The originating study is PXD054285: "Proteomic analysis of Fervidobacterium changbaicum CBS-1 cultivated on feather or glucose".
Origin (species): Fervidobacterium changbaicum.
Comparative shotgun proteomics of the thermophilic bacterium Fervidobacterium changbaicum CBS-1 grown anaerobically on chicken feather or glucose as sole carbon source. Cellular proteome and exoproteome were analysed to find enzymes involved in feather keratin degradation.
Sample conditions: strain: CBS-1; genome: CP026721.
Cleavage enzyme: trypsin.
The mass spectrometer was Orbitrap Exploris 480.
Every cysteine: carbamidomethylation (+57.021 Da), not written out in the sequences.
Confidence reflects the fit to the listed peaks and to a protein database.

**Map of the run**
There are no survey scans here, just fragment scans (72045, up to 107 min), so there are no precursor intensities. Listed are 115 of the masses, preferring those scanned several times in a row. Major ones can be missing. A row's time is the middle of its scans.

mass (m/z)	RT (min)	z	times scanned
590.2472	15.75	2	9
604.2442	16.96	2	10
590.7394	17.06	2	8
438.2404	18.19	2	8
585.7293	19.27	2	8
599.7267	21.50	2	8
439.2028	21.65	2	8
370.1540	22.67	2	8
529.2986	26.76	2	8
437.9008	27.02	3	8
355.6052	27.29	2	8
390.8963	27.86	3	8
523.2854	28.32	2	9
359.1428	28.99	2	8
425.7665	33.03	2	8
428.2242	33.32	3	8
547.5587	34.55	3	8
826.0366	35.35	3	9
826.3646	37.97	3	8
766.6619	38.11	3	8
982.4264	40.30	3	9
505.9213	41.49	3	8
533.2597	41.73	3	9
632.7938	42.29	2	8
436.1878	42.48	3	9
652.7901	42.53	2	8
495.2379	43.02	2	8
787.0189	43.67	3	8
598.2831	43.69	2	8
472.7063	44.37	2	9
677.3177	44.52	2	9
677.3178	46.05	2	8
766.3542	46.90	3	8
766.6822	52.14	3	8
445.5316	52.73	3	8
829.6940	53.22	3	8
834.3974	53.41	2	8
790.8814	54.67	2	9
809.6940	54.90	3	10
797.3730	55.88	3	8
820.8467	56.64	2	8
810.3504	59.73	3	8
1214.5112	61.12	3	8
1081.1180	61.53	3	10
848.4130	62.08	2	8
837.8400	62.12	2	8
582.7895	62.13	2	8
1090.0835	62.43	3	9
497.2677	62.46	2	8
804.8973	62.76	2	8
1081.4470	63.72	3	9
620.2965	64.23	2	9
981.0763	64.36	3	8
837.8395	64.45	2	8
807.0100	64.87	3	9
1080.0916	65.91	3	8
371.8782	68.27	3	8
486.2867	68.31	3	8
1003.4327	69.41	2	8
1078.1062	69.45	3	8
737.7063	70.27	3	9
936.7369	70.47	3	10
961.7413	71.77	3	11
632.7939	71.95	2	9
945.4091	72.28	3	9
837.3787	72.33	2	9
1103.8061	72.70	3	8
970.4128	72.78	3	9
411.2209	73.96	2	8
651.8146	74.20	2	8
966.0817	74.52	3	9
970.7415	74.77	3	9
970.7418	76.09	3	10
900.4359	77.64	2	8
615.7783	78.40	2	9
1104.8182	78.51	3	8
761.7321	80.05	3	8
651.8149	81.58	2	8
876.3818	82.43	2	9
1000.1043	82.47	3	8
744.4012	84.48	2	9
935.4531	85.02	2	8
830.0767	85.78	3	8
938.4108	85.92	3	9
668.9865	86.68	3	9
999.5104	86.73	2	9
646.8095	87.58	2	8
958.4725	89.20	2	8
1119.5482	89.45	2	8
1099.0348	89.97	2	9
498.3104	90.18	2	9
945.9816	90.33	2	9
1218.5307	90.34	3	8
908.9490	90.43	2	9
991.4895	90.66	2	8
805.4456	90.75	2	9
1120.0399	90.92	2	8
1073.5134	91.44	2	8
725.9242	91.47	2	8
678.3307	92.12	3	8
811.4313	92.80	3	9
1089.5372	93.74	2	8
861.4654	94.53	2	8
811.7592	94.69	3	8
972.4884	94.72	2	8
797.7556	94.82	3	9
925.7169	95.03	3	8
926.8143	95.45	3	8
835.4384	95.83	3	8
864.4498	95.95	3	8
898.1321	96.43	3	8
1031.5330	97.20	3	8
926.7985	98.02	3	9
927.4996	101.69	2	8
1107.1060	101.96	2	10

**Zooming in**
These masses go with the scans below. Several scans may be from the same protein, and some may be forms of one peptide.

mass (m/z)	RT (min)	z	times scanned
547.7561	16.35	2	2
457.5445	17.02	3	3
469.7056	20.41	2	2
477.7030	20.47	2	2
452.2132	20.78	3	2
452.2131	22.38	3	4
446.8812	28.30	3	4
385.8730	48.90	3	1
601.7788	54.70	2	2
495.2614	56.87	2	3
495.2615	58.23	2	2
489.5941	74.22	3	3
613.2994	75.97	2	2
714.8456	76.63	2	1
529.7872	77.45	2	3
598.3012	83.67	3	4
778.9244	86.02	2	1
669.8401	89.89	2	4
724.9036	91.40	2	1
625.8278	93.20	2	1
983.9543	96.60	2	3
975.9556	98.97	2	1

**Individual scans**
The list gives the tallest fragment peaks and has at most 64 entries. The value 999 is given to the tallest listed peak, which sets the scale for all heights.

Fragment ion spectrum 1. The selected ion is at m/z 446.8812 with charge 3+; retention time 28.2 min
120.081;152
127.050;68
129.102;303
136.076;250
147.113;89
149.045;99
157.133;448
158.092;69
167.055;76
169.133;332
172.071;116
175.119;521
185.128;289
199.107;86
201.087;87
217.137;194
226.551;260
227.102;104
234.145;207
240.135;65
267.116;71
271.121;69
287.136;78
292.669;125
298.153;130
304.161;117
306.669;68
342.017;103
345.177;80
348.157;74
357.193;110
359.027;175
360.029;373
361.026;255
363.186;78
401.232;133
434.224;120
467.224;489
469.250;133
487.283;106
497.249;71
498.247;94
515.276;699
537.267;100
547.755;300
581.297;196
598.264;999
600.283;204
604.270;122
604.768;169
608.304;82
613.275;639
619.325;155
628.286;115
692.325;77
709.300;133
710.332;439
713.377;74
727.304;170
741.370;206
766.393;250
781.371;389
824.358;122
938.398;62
Matched peaks: 175.119: y1+ +R; 304.161: y2+ +E; 467.224: y3+ +Y; 598.264: y4+ +M; 727.304: y5+ +E; 824.358: y6+ +P; 938.398: y7+ +N; 547.755: y8++ +R; 613.275: y9++ +M; 401.232: b3+ +LMR; 515.276: b4+ +N; 306.669: b5++ +P; 741.370: b6+ +E; 158.092: y1-NH3+; 287.136: y2-NH3+; 709.300: y5-H2O+; 604.270: y9-H2O++; 604.768: y9-NH3++; 498.247: b4-NH3+; 298.153: b5-NH3++; 217.137: a2+; 487.283: a4+; 713.377: a6+; 199.107: internal PE-CO; 227.102: internal PE; 497.249: internal RNPE; 136.076: imm. Y
Rank 1: LMRNPEMYER
Match confidence: weak, 50%
Other contenders: IMRNPEMYER (weak, 50%)
Leucine and isoleucine cannot be told apart here.
From: ABC transporter permease (CBS1_04835, A0ABX5QSH0)

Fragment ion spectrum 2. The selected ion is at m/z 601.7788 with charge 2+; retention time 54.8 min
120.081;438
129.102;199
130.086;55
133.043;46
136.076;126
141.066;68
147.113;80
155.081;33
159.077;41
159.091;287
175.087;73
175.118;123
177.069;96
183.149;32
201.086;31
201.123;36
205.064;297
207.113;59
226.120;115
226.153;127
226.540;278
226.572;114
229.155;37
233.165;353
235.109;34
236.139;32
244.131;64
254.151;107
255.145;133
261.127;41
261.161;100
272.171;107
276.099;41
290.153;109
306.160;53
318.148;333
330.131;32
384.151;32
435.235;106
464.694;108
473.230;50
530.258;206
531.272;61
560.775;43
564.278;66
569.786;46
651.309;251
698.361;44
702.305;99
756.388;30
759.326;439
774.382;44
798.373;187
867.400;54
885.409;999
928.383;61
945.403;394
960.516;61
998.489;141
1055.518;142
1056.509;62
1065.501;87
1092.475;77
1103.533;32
Matched peaks: 175.118: y1+ +R; 272.171: y2+ +P; 435.235: y3+ +Y; 564.278: y4+ +E; 651.309: y5+ +S; 798.373: y6+ +F; 885.409: y7+ +S; 998.489: y8+ +I; 1055.518: y9+ +G; 205.064: b2+ +M[Oxidation]G; 318.148: b3+ +I; 255.145: y2-NH3+; 867.400: y7-H2O+; 141.066: b2-CH4SO+; 254.151: b3-CH4SO+; 177.069: a2+; 290.153: a3+; 201.123: internal IS; 207.113: internal SF-CO; 235.109: internal SF; 120.081: imm. F; 136.076: imm. Y
Rank 1: M[Oxidation]GISFSEYPR
Match confidence: very strong, 99%
From: ABC transporter permease (CBS1_04835, A0ABX5QSH0)

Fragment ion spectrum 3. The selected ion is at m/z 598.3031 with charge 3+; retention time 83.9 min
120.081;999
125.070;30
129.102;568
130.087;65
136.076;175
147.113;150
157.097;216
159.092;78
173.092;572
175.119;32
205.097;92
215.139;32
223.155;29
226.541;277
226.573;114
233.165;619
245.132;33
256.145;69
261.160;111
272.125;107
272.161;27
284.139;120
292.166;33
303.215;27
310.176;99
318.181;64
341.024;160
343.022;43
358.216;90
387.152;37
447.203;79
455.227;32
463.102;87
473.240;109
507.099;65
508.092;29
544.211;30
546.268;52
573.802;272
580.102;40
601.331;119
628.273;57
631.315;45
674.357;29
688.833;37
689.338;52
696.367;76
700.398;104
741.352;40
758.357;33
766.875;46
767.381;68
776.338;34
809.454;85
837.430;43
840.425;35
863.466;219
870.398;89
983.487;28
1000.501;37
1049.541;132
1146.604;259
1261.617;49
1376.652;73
Matched peaks: 147.113: y1+ +K; 310.176: y2+ +Y; 473.240: y3+ +Y; 601.331: y4+ +K; 700.398: y5+ +V; 863.466: y6+ +Y; 1049.541: y7+ +W; 1146.604: y8+ +P; 573.802: y8++; 1261.617: y9+ +D; 631.315: y9++; 1376.652: y10+ +D; 688.833: y10++; 766.875: y12++ +GV; 261.160: b2+ +LF; 318.181: b3+ +G; 129.102: y1-H2O+; 130.087: y1-NH3+; 292.166: y2-H2O+; 455.227: y3-H2O+; 758.357: y12-NH3++; 233.165: a2+; 157.097: internal GV; 205.097: internal FG; 256.145: internal PW-CO; 272.125: internal GVD; 284.139: internal PW; 387.152: internal GVDD; 447.203: internal PWY; 546.268: internal PWYV; 837.430: internal PWYVKY; 120.081: imm. F; 136.076: imm. Y; 159.092: imm. W; 689.338: y10++ isotope; 767.381: y12++ isotope
Rank 1: LFGVDDPWYVKYYK
Match confidence: very strong, 99%
From: ABC transporter permease (CBS1_04835, A0ABX5QSH0)

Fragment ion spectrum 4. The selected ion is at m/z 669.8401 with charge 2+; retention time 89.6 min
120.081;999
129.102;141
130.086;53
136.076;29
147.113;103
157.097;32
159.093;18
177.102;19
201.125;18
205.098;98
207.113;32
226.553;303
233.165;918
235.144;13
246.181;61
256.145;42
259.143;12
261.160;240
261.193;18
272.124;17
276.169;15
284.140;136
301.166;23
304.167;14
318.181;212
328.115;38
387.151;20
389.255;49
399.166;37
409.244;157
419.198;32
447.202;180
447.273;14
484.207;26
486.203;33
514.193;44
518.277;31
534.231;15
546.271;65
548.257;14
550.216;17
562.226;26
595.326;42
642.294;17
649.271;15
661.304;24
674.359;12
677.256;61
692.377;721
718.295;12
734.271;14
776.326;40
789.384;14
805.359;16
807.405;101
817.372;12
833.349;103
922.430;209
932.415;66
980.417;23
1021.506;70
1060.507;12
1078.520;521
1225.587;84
Compared with scan 3, this peptide measures about 454.22 Da lighter. Shared peaks include that scan's b2+, b3+ and y1+. Shifted by that mass: scan 3's y5+ to 246.181 (y2+ here), y6+ to 409.244 (y3+ here), y7+ to 595.326 (y4+ here), y8+ to 692.377 (y5+ here), y9+ to 807.405 (y6+ here).
Matched peaks: 147.113: y1+ +K; 246.181: y2+ +V; 409.244: y3+ +Y; 595.326: y4+ +W; 692.377: y5+ +P; 807.405: y6+ +D; 922.430: y7+ +D; 1021.506: y8+ +V; 1078.520: y9+ +G; 1225.587: y10+ +F; 261.160: b2+ +LF; 318.181: b3+ +G; 129.102: y1-H2O+; 130.086: y1-NH3+; 1060.507: y9-H2O+; 233.165: a2+; 157.097: internal GV; 177.102: internal FG-CO; 205.098: internal FG; 256.145: internal PW-CO; 272.124: internal GVD; 284.140: internal PW; 304.167: internal FGV; 328.115: internal DDP; 387.151: internal GVDD; 399.166: internal DPW; 447.202: internal PWY; 514.193: internal DDPW; 546.271: internal PWYV; 562.226: internal DPWY; 120.081: imm. F; 136.076: imm. Y; 159.093: imm. W
Rank 1: LFGVDDPWYVK
Match confidence: very strong, 99%
From: ABC transporter permease (CBS1_04835, A0ABX5QSH0)

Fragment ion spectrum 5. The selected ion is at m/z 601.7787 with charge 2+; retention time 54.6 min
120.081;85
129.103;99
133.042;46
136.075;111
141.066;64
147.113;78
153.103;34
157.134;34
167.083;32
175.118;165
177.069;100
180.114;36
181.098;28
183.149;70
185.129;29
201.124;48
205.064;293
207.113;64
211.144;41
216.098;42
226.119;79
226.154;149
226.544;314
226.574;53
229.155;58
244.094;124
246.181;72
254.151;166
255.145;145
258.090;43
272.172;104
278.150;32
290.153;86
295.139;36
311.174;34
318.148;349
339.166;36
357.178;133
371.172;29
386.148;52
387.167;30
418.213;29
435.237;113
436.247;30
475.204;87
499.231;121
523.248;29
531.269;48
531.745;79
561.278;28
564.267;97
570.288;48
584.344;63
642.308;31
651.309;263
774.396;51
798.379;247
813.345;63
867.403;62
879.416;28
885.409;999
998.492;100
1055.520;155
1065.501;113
The same precursor as scan 2 and at about the same time. Shared peaks include that scan's y1+, y2+, y3+, y5+, y6+, y7+, y8+ and y9+.
Matched peaks: 175.118: y1+ +R; 272.172: y2+ +P; 435.237: y3+ +Y; 651.309: y5+ +SE; 798.379: y6+ +F; 885.409: y7+ +S; 998.492: y8+ +I; 1055.520: y9+ +G; 205.064: b2+ +M[Oxidation]G; 318.148: b3+ +I; 255.145: y2-NH3+; 418.213: y3-NH3+; 867.403: y7-H2O+; 141.066: b2-CH4SO+; 254.151: b3-CH4SO+; 387.167: b4-H2O+; 177.069: a2+; 290.153: a3+; 201.124: internal IS; 120.081: imm. F; 136.075: imm. Y
Rank 1: M[Oxidation]GISFSEYPR
Match confidence: very strong, 99%
From: ABC transporter permease (CBS1_04835, A0ABX5QSH0)

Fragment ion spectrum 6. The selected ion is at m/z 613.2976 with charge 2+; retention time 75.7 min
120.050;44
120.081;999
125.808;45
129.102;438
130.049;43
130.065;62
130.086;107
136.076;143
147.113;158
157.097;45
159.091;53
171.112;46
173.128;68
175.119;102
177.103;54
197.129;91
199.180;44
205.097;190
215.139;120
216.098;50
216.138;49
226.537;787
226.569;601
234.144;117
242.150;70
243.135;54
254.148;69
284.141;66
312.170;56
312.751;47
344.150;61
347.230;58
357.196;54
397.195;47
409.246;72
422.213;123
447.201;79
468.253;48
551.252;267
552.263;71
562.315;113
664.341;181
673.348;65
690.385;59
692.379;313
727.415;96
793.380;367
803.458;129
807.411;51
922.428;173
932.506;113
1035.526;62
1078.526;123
Compared with scan 4, the neutral mass is about 113.09 Da lighter. Recurring here: that scan's y1+, y3+, y5+, y6+, y7+ and y9+. Shifted by that mass: that scan's b3+ to 205.097 (b2+ here).
Matched peaks: 147.113: y1+ +K; 409.246: y3+ +YV; 692.379: y5+ +PW; 807.411: y6+ +D; 922.428: y7+ +D; 1078.526: y9+ +GV; 205.097: b2+ +FG; 129.102: y1-H2O+; 130.086: y1-NH3+; 177.103: a2+; 447.201: internal PWY; 120.081: imm. F; 136.076: imm. Y; 159.091: imm. W
Rank 1: FGVDDPWYVK
Match confidence: very strong, 99%
From: ABC transporter permease (CBS1_04835, A0ABX5QSH0)

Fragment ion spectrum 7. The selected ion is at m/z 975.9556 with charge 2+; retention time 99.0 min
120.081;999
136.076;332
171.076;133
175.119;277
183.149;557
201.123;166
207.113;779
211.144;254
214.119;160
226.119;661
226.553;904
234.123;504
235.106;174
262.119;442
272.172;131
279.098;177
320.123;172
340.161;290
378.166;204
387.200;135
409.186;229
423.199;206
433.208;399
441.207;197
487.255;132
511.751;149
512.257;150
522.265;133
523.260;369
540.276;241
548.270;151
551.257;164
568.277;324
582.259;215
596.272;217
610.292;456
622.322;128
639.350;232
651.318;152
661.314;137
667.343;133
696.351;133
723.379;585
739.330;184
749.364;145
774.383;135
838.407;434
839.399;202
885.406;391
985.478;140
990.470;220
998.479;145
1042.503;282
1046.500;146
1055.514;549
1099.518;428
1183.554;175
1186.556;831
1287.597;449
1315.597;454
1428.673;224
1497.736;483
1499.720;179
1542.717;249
Relative to scan 2, this peptide measures about 748.35 Da heavier. The peaks in common include that scan's y1+, y2+, y5+, y7+, y8+ and y9+.
Matched peaks: 175.119: y1+ +R; 272.172: y2+ +P; 651.318: y5+ +SEY; 885.406: y7+ +SF; 998.479: y8+ +I; 1055.514: y9+ +G; 1186.556: y10+ +M; 1315.597: y11+ +E; 1428.673: y12+ +L; 1542.717: y13+ +N; 262.119: b2+ +NF; 409.186: b3+ +F; 234.123: a2+; 120.081: imm. F; 136.076: imm. Y
Rank 1: NFFNLEMGISFSEYPR
Match confidence: very strong, 98%
From: ABC transporter permease (CBS1_04835, A0ABX5QSH0)

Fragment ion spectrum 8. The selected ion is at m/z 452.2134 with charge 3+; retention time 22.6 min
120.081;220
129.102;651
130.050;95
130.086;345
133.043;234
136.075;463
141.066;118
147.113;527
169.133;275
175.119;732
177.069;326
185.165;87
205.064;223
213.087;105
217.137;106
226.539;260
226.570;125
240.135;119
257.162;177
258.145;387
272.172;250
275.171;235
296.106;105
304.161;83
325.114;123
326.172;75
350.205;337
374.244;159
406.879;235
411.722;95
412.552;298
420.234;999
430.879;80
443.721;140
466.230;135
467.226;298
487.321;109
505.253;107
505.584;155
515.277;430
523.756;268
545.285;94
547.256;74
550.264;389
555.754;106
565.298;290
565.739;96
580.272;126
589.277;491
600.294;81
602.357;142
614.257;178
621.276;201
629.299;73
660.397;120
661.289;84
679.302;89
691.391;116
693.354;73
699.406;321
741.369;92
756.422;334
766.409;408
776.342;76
Matched peaks: 175.119: y1+ +R; 304.161: y2+ +E; 467.226: y3+ +Y; 614.257: y4+ +M[Oxidation]; 555.754: y8++; 621.276: y9++ +M; 515.277: b4+; 258.145: b4++; 741.369: b6+ +PE; 550.264: y4-CH4SO+; 679.302: y5-CH4SO+; 523.756: y8-CH4SO++; 589.277: y9-CH4SO++; 217.137: a2+; 430.879: precursor-CH4SO+++; 136.075: imm. Y
Rank 1: LMRNPEM[Oxidation]YER
Match confidence: weak, 50%
Other contenders: IMRNPEM[Oxidation]YER (weak, 50%)
Leucine and isoleucine cannot be told apart here.
From: ABC transporter permease (CBS1_04835, A0ABX5QSH0)
Probable second peptide in the scan: M[Oxidation]GPDLVQK (2+), giving 147.113: y1+; 205.064: b2+; 275.171: y2+; 487.321: y4+; 629.299: b6+; 699.406: y6+; 756.422: y7+

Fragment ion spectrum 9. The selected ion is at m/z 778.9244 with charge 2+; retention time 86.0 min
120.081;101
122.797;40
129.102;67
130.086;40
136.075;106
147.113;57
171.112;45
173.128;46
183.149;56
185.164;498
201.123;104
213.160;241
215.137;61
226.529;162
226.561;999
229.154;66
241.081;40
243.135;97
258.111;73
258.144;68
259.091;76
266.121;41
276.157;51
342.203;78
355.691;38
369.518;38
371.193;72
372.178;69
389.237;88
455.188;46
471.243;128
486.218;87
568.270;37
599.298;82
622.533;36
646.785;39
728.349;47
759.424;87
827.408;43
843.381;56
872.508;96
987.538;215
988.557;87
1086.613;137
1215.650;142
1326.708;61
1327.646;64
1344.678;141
Matched peaks: 147.113: y1+ +K; 276.157: y2+ +E; 389.237: y3+ +I; 759.424: y6+ +QEI; 872.508: y7+ +I; 987.538: y8+ +D; 1086.613: y9+ +V; 1215.650: y10+ +E; 1344.678: y11+ +E; 213.160: b2+ +VL; 342.203: b3+ +E; 471.243: b4+ +E; 129.102: y1-H2O+; 130.086: y1-NH3+; 258.144: y2-H2O+; 1327.646: y11-NH3+; 185.164: a2+; 215.137: internal LE-CO; 241.081: internal EE-H2O; 243.135: internal LE; 258.111: internal QE; 259.091: internal EE; 371.193: internal IQE; 372.178: internal LEE; 486.218: internal DIQE
Rank 1: VLEEVDIQEIIEK
Match confidence: very strong, 99%
From: Regulatory protein RecX (CBS1_05750, A0ABX5QS11)

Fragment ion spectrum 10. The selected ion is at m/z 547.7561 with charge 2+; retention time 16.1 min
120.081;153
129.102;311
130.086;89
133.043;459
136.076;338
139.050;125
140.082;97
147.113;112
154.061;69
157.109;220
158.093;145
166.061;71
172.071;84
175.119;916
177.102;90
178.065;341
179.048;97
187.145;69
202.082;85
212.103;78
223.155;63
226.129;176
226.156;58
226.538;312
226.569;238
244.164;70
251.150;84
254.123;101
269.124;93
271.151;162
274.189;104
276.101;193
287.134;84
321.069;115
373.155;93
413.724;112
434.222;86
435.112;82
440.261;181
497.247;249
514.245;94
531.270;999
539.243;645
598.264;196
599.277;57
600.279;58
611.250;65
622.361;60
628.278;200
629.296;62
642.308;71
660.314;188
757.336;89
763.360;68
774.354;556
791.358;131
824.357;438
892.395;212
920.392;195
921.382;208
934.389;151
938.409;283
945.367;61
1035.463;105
Matched peaks: 175.119: y1+ +R; 598.264: y4+ +MYE; 824.357: y6+ +PE; 938.409: y7+ +N; 271.151: b2+ +RN; 497.247: b4+ +PE; 791.358: b6+ +MY; 920.392: b7+ +E; 157.109: y1-H2O+; 158.093: y1-NH3+; 287.134: y2-NH3+; 921.382: y7-NH3+; 254.123: b2-NH3+; 892.395: a7+; 539.243: precursor-NH3++; 136.076: imm. Y
Rank 1: RNPEMYER
Match confidence: very strong, 99%
From: ABC transporter permease (CBS1_04835, A0ABX5QSH0)

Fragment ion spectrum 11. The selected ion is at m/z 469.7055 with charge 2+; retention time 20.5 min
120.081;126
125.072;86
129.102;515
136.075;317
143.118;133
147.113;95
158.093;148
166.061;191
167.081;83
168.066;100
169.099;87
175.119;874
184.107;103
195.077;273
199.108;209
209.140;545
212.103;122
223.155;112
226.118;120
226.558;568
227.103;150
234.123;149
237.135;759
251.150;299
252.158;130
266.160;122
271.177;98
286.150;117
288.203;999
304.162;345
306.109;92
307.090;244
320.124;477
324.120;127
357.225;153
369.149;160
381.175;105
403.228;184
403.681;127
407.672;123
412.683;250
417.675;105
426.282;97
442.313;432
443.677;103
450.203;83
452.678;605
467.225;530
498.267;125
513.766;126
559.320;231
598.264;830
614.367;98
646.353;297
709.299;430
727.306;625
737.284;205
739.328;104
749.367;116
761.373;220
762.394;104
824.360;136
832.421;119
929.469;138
Relative to scan 10, the neutral mass is about 156.10 Da lighter. The peaks in common include that scan's y1+, y4+ and y6+.
Matched peaks: 175.119: y1+ +R; 304.162: y2+ +E; 467.225: y3+ +Y; 598.264: y4+ +M; 727.306: y5+ +E; 824.360: y6+ +P; 412.683: y6++; 212.103: b2+ +NP; 158.093: y1-NH3+; 286.150: y2-H2O+; 450.203: y3-NH3+; 709.299: y5-H2O+; 403.681: y6-H2O++; 195.077: b2-NH3+; 324.120: b3-NH3+; 184.107: a2+; 136.075: imm. Y
Rank 1: NPEMYER
Match confidence: very strong, 99%
From: ABC transporter permease (CBS1_04835, A0ABX5QSH0)

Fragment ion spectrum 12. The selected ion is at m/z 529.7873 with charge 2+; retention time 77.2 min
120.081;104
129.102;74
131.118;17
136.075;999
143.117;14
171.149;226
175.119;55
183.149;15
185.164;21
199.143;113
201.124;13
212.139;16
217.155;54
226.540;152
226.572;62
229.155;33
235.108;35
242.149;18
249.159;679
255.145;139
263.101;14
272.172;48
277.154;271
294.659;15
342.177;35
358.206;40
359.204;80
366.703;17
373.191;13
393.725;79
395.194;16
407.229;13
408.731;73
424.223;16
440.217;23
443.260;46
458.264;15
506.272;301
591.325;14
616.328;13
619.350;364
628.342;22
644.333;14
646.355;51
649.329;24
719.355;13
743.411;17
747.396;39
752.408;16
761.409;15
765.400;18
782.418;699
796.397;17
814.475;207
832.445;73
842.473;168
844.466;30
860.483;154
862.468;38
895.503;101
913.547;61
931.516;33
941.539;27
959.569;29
Matched peaks: 175.119: y1+ +R; 272.172: y2+ +P; 359.204: y3+ +S; 506.272: y4+ +F; 619.350: y5+ +L; 782.418: y6+ +Y; 895.503: y7+ +L; 277.154: b2+ +YL; 440.217: b3+ +Y; 255.145: y2-NH3+; 342.177: y3-NH3+; 765.400: y6-NH3+; 249.159: a2+; 235.108: internal FS; 424.223: internal YLF; 120.081: imm. F; 136.075: imm. Y
Rank 1: YLYLFSPR
Match confidence: very strong, 99%
From: ABC transporter permease (CBS1_04835, A0ABX5QSH0)

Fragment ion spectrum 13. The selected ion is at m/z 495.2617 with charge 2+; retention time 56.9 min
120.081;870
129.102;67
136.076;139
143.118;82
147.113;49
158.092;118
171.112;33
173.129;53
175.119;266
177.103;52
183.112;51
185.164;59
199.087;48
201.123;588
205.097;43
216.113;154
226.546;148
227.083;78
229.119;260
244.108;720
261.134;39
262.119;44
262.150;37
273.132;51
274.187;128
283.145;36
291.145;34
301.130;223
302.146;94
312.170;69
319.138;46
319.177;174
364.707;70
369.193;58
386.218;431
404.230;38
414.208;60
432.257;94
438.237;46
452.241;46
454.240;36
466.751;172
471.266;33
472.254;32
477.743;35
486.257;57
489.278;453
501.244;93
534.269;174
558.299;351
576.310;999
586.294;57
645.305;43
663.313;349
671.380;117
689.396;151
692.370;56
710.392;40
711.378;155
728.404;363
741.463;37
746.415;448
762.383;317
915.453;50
Matched peaks: 175.119: y1+ +R; 489.278: y4+ +ISN; 576.310: y5+ +S; 689.396: y6+ +L; 438.237: y7++ +W; 301.130: b2+ +NW; 414.208: b3+ +L; 501.244: b4+ +S; 158.092: y1-NH3+; 471.266: y4-H2O+; 472.254: y4-NH3+; 558.299: y5-H2O+; 671.380: y6-H2O+; 273.132: a2+; 386.218: a3+; 486.257: precursor-H2O++
Rank 1: NWLSISNR
Match confidence: very strong, 98%
From: N-acetyltransferase (CBS1_00910, A0ABX5QQ64)

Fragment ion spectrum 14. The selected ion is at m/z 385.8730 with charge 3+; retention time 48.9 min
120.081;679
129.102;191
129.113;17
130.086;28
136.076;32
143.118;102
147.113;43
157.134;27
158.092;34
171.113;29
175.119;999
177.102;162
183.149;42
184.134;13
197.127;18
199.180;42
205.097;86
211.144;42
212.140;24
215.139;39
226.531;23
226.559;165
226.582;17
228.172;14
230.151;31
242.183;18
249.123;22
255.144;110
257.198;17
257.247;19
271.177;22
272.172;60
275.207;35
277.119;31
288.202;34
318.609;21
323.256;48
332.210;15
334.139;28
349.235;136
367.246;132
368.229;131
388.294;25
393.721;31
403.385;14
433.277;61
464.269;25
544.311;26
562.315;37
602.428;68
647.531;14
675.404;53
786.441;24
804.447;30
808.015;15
Matched peaks: 147.113: y1+ +K; 275.207: y2+ +K; 433.277: y4+ +GT; 562.315: y5+ +E; 675.404: y6+ +L; 804.447: y7+ +E; 205.097: b2+ +FG; 129.102: y1-H2O+; 130.086: y1-NH3+; 257.198: y2-H2O+; 544.311: y5-H2O+; 786.441: y7-H2O+; 393.721: y7-H2O++; 177.102: a2+; 334.139: internal GFE; 120.081: imm. F
Rank 1: FGFELEGTKK
Match confidence: very strong, 99%
From: N-acetyltransferase (CBS1_00910, A0ABX5QQ64)

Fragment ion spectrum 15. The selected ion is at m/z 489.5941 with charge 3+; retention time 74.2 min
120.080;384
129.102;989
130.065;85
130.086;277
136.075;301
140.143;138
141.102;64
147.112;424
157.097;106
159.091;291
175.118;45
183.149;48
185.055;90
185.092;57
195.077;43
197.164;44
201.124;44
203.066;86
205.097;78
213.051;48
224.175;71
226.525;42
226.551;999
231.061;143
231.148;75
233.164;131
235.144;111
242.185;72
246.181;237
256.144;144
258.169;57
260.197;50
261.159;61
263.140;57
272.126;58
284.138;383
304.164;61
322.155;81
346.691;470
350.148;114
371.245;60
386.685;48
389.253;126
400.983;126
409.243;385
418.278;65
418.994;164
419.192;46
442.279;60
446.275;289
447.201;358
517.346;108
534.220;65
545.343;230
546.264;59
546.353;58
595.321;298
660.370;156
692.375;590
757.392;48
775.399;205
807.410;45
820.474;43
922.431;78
Relative to scan 4, this peptide measures about 128.09 Da heavier. The peaks in common include that scan's y1+, y2+, y3+, y4+, y5+ and y7+. Shifted by that mass: scan 4's b2+ to 389.253 (b3+ here), b3+ to 446.275 (b4+ here).
Matched peaks: 147.112: y1+ +K; 246.181: y2+ +V; 409.243: y3+ +Y; 595.321: y4+ +W; 692.375: y5+ +P; 346.691: y5++; 922.431: y7+ +DD; 242.185: b2+ +KL; 389.253: b3+ +F; 446.275: b4+ +G; 545.343: b5+ +V; 660.370: b6+ +D; 775.399: b7+ +D; 129.102: y1-H2O+; 130.086: y1-NH3+; 224.175: b2-H2O+; 371.245: b3-H2O+; 757.392: b7-H2O+; 418.278: a4+; 517.346: a5+; 157.097: internal GV; 203.066: internal DD-CO; 205.097: internal FG; 231.061: internal DD; 233.164: internal LF-CO; 235.144: internal YV-CO; 256.144: internal PW-CO; 261.159: internal LF; 263.140: internal YV; 284.138: internal PW; 304.164: internal FGV; 322.155: internal WY-CO; 350.148: internal WY; 419.192: internal FGVD; 447.201: internal PWY; 120.080: imm. F; 136.075: imm. Y; 159.091: imm. W
Rank 1: KLFGVDDPWYVK
Match confidence: very strong, 99%
From: ABC transporter permease (CBS1_04835, A0ABX5QSH0)

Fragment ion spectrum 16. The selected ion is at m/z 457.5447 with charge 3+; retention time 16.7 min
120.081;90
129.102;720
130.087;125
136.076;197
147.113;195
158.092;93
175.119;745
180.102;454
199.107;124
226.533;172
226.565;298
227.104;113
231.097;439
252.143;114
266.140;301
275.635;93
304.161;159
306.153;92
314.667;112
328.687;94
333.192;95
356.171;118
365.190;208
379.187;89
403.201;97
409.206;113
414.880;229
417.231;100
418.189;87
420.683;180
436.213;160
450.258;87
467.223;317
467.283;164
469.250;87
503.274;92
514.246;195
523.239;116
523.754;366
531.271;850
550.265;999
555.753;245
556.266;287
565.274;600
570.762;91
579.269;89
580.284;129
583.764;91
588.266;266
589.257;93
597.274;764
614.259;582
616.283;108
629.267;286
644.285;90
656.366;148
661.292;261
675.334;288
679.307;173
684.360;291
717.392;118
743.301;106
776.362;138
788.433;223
Matched peaks: 175.119: y1+ +R; 304.161: y2+ +E; 467.223: y3+ +Y; 614.259: y4+ +M[Oxidation]; 743.301: y5+ +E; 420.683: y6++ +P; 555.753: y8++ +RN; 629.267: y9++ +M[Oxidation]; 417.231: b3+ +LM[Oxidation]R; 531.271: b4+ +N; 266.140: b4++; 314.667: b5++ +P; 379.187: b6++ +E; 158.092: y1-NH3+; 550.265: y4-CH4SO+; 679.307: y5-CH4SO+; 776.362: y6-CH4SO+; 523.754: y8-CH4SO++; 597.274: y9-CH4SO++; 514.246: b4-NH3+; 306.153: b5-NH3++; 503.274: a4+; 436.213: precursor-CH4SO+++; 418.189: internal M[Oxidation]RN; 136.076: imm. Y
Rank 1: LM[Oxidation]RNPEM[Oxidation]YER
Match confidence: weak, 50%
Other contenders: IM[Oxidation]RNPEM[Oxidation]YER (weak, 50%)
Leucine and isoleucine cannot be told apart here.
From: ABC transporter permease (CBS1_04835, A0ABX5QSH0)

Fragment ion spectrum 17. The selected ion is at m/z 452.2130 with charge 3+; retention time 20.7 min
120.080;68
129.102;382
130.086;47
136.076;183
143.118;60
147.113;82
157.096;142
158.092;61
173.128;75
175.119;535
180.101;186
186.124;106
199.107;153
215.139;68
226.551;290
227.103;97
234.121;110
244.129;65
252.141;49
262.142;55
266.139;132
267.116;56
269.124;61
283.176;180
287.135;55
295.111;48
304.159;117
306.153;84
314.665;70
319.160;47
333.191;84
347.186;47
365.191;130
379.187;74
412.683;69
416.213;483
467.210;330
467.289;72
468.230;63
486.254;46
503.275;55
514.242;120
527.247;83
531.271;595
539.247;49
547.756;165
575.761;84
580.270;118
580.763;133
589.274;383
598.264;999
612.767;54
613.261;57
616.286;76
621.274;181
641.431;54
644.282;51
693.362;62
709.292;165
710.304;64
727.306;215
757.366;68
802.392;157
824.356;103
Matched peaks: 175.119: y1+ +R; 304.159: y2+ +E; 598.264: y4+ +MY; 727.306: y5+ +E; 824.356: y6+ +P; 412.683: y6++; 547.756: y8++ +RN; 621.274: y9++ +M[Oxidation]; 531.271: b4+; 266.139: b4++; 314.665: b5++ +P; 757.366: b6+ +E; 379.187: b6++; 158.092: y1-NH3+; 287.135: y2-NH3+; 709.292: y5-H2O+; 539.247: y8-NH3++; 589.274: y9-CH4SO++; 514.242: b4-NH3+; 306.153: b5-NH3++; 693.362: b6-CH4SO+; 503.275: a4+; 199.107: internal PE-CO; 227.103: internal PE; 267.116: internal MY-CO; 295.111: internal MY; 136.076: imm. Y
Rank 1: LM[Oxidation]RNPEMYER
Match confidence: weak, 50%
Other contenders: IM[Oxidation]RNPEMYER (weak, 50%)
Leucine and isoleucine cannot be told apart here.
From: ABC transporter permease (CBS1_04835, A0ABX5QSH0)

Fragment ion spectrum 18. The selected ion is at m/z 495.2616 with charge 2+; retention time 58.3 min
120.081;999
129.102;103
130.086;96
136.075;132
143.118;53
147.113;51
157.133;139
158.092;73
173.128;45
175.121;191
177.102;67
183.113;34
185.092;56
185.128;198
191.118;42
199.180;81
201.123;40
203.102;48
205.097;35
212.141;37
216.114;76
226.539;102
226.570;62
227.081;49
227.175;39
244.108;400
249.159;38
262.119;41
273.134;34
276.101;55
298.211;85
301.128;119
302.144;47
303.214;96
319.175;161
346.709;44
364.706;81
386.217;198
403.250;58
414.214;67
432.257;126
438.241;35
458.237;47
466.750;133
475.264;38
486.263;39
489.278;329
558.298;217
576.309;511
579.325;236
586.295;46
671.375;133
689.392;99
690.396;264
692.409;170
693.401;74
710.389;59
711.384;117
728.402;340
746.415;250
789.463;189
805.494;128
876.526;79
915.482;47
Same precursor as scan 13. Recurring here: that scan's b2+, b3+, y1+, y4+, y5+, y6+ and y7++.
Matched peaks: 175.121: y1+ +R; 489.278: y4+ +ISN; 576.309: y5+ +S; 689.392: y6+ +L; 438.241: y7++ +W; 301.128: b2+ +NW; 414.214: b3+ +L; 158.092: y1-NH3+; 558.298: y5-H2O+; 671.375: y6-H2O+; 273.134: a2+; 386.217: a3+; 486.263: precursor-H2O++
Rank 1: NWLSISNR
Match confidence: very strong, 98%
From: N-acetyltransferase (CBS1_00910, A0ABX5QQ64)

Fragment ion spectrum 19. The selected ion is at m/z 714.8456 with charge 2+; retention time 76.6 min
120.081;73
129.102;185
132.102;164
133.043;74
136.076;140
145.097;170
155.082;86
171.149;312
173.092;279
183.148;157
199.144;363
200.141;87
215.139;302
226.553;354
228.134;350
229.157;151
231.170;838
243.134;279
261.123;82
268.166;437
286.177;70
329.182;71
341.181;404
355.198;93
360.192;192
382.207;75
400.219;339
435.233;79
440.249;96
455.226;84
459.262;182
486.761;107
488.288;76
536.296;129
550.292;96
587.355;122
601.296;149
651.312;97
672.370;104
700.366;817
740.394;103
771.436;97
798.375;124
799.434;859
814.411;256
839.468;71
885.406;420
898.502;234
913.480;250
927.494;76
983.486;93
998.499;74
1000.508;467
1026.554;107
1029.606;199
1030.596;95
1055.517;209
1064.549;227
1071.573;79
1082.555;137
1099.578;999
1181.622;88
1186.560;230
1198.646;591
Against scan 7, this peptide measures about 522.22 Da lighter. The peaks in common include scan 7's y5+, y7+, y8+, y9+ and y10+.
Matched peaks: 435.233: y3+ +YPR; 651.312: y5+ +SE; 798.375: y6+ +F; 885.406: y7+ +S; 998.499: y8+ +I; 1055.517: y9+ +G; 1186.560: y10+ +M; 243.134: b2+ +LE; 215.139: a2+; 120.081: imm. F; 136.076: imm. Y
Rank 1: LEMGISFSEYPR
Match confidence: strong, 90%
From: ABC transporter permease (CBS1_04835, A0ABX5QSH0)

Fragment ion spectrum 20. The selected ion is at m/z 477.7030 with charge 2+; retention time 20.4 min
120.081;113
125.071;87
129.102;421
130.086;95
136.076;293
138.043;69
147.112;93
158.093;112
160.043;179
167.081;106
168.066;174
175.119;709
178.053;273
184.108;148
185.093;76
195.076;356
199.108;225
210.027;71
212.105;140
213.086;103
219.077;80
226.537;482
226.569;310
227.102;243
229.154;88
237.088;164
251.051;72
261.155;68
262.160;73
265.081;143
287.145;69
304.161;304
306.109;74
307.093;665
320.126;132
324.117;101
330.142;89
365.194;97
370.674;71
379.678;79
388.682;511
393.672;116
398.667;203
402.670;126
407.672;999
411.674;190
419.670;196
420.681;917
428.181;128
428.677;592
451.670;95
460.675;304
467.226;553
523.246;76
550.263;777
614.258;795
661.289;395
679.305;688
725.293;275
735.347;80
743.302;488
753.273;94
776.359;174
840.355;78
Relative to scan 11, this peptide measures about 16.00 Da heavier. The peaks in common include that scan's b2+, y1+, y2+ and y3+. Moved by the same mass, divided by the ion's charge: scan 11's y4+ to 614.258, y5+ to 743.302, y6+ to 840.355, y6++ to 420.681.
Matched peaks: 175.119: y1+ +R; 304.161: y2+ +E; 467.226: y3+ +Y; 614.258: y4+ +M[Oxidation]; 743.302: y5+ +E; 840.355: y6+ +P; 420.681: y6++; 212.105: b2+ +NP; 158.093: y1-NH3+; 550.263: y4-CH4SO+; 679.305: y5-CH4SO+; 725.293: y5-H2O+; 776.359: y6-CH4SO+; 388.682: y6-CH4SO++; 411.674: y6-H2O++; 195.076: b2-NH3+; 324.117: b3-NH3+; 184.108: a2+; 136.076: imm. Y
Rank 1: NPEM[Oxidation]YER
Match confidence: very strong, 99%
From: ABC transporter permease (CBS1_04835, A0ABX5QSH0)

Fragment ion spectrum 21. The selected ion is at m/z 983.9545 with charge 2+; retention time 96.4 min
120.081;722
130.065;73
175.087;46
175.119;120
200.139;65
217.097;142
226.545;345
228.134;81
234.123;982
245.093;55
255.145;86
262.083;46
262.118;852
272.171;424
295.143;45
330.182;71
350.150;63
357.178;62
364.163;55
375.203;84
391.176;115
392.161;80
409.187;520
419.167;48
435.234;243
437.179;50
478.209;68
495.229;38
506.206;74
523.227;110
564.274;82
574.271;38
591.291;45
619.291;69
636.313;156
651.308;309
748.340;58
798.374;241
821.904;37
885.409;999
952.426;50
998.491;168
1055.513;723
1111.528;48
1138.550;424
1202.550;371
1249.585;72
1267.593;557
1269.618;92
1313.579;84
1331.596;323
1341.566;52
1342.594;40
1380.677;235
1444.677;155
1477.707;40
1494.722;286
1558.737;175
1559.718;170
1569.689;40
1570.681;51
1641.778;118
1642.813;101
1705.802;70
Compared with scan 7, this peptide measures about 16.00 Da heavier. Shared peaks include that scan's b2+, b3+, y1+, y2+, y5+, y7+, y8+ and y9+. Shifted by that mass: that scan's y10+ to 1202.550, y11+ to 1331.596, y12+ to 1444.677.
Matched peaks: 175.119: y1+ +R; 272.171: y2+ +P; 435.234: y3+ +Y; 564.274: y4+ +E; 651.308: y5+ +S; 798.374: y6+ +F; 885.409: y7+ +S; 998.491: y8+ +I; 1055.513: y9+ +G; 1202.550: y10+ +M[Oxidation]; 1331.596: y11+ +E; 1444.677: y12+ +L; 262.118: b2+ +NF; 409.187: b3+ +F; 523.227: b4+ +N; 636.313: b5+ +L; 255.145: y2-NH3+; 1138.550: y10-CH4SO+; 1267.593: y11-CH4SO+; 1313.579: y11-H2O+; 1380.677: y12-CH4SO+; 1494.722: y13-CH4SO+; 1641.778: y14-CH4SO+; 245.093: b2-NH3+; 391.176: b3-H2O+; 392.161: b3-NH3+; 506.206: b4-NH3+; 619.291: b5-NH3+; 234.123: a2+; 200.139: internal NL-CO; 228.134: internal NL; 295.143: internal FF; 357.178: internal NLE; 375.203: internal FNL; 120.081: imm. F
Rank 1: NFFNLEM[Oxidation]GISFSEYPR
Match confidence: very strong, 99%
From: ABC transporter permease (CBS1_04835, A0ABX5QSH0)

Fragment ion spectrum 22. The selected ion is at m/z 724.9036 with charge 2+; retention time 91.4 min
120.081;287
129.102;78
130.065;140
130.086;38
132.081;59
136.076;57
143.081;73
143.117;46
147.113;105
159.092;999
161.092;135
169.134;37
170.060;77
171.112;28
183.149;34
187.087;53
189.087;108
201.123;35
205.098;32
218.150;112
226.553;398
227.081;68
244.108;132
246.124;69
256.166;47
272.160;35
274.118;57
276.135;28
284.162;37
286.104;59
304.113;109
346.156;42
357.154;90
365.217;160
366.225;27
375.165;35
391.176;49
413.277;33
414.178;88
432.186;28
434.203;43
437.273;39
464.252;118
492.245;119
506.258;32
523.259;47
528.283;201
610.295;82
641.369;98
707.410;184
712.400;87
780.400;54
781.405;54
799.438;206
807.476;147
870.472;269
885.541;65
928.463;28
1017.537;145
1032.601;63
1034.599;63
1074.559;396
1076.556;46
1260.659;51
Matched peaks: 147.113: y1+ +K; 885.541: y8+; 1032.601: y9+ +F; 189.087: b2+ +TS; 304.113: b3+ +D; 129.102: y1-H2O+; 130.086: y1-NH3+; 286.104: b3-H2O+; 161.092: a2+; 120.081: imm. F
Rank 1: TSDLFGVEQIVLK
Match confidence: moderate, 70%
From: Uncharacterized protein (CBS1_09425, A0ABX5QUQ9), if the peptide is right
Probable second peptide in the scan: TSWGFASAIYFAK (2+), giving 218.150: y2+; 365.217: y3+; 375.165: b3+; 432.186: b4+; 528.283: y4+; 641.369: y5+; 712.400: y6+; 799.438: y7+; 870.472: y8+; 1017.537: y9+; 1074.559: y10+

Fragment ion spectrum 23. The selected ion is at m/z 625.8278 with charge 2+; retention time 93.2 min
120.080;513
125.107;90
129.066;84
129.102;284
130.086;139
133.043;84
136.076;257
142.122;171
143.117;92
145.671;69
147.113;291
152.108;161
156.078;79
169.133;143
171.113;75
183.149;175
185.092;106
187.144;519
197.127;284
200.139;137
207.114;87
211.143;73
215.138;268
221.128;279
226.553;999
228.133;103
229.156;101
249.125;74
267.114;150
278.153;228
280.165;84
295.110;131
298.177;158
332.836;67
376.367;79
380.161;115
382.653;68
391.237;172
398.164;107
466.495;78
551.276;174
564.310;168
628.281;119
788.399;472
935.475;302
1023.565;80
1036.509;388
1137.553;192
Matched peaks: 147.113: y1+ +K; 278.153: y2+ +M; 391.237: y3+ +L; 788.399: y6+ +YSF; 935.475: y7+ +F; 1036.509: y8+ +T; 1137.553: y9+ +T; 215.138: b2+ +LT; 129.102: y1-H2O+; 130.086: y1-NH3+; 197.127: b2-H2O+; 298.177: b3-H2O+; 187.144: a2+; 221.128: internal TF-CO; 249.125: internal TF; 120.080: imm. F; 136.076: imm. Y
Rank 1: LTTFYSFLMK
Match confidence: very strong, 99%
From: Uncharacterized protein (CBS1_09425, A0ABX5QUQ9)

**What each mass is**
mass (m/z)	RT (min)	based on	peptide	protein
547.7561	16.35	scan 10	RNPEMYER	ABC transporter permease (A0ABX5QSH0)
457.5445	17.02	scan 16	LM[Oxidation]RNPEM[Oxidation]YER (I or L uncertain)	ABC transporter permease (A0ABX5QSH0)
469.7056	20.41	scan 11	NPEMYER	ABC transporter permease (A0ABX5QSH0)
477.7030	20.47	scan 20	NPEM[Oxidation]YER	ABC transporter permease (A0ABX5QSH0)
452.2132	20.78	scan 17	LM[Oxidation]RNPEMYER (I or L uncertain)	ABC transporter permease (A0ABX5QSH0)
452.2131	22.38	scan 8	LMRNPEM[Oxidation]YER (I or L uncertain)	ABC transporter permease (A0ABX5QSH0)
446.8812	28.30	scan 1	LMRNPEMYER (I or L uncertain)	ABC transporter permease (A0ABX5QSH0)
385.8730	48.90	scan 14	FGFELEGTKK	N-acetyltransferase (A0ABX5QQ64)
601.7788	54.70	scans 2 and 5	M[Oxidation]GISFSEYPR	ABC transporter permease (A0ABX5QSH0)
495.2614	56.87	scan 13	NWLSISNR	N-acetyltransferase (A0ABX5QQ64)
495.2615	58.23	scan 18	NWLSISNR	N-acetyltransferase (A0ABX5QQ64)
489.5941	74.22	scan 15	KLFGVDDPWYVK	ABC transporter permease (A0ABX5QSH0)
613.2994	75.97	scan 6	FGVDDPWYVK	ABC transporter permease (A0ABX5QSH0)
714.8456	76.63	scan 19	LEMGISFSEYPR	ABC transporter permease (A0ABX5QSH0)
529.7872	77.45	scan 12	YLYLFSPR	ABC transporter permease (A0ABX5QSH0)
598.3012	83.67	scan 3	LFGVDDPWYVKYYK	ABC transporter permease (A0ABX5QSH0)
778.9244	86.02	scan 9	VLEEVDIQEIIEK	Regulatory protein RecX (A0ABX5QS11)
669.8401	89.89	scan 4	LFGVDDPWYVK	ABC transporter permease (A0ABX5QSH0)
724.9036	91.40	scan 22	TSDLFGVEQIVLK (uncertain)	Uncharacterized protein (A0ABX5QUQ9), if the peptide is right
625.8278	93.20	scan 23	LTTFYSFLMK	Uncharacterized protein (A0ABX5QUQ9)
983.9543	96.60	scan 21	NFFNLEM[Oxidation]GISFSEYPR	ABC transporter permease (A0ABX5QSH0)
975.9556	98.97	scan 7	NFFNLEMGISFSEYPR	ABC transporter permease (A0ABX5QSH0)

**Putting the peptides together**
- Scans 1, 2, 3, 4, 5, 6, 7, 8, 10, 11, 12, 15, 16, 17, 19, 20 and 21: 11 peptides of ABC transporter permease (CBS1_04835, A0ABX5QSH0). These scans cover residues 50-57, 118-127, 130-144 and 148-163 of its 459 residues.
- Scans 13, 14 and 18: 2 peptides of N-acetyltransferase (CBS1_00910, A0ABX5QQ64). These scans cover residues 66-73 and 156-165 of its 196 residues.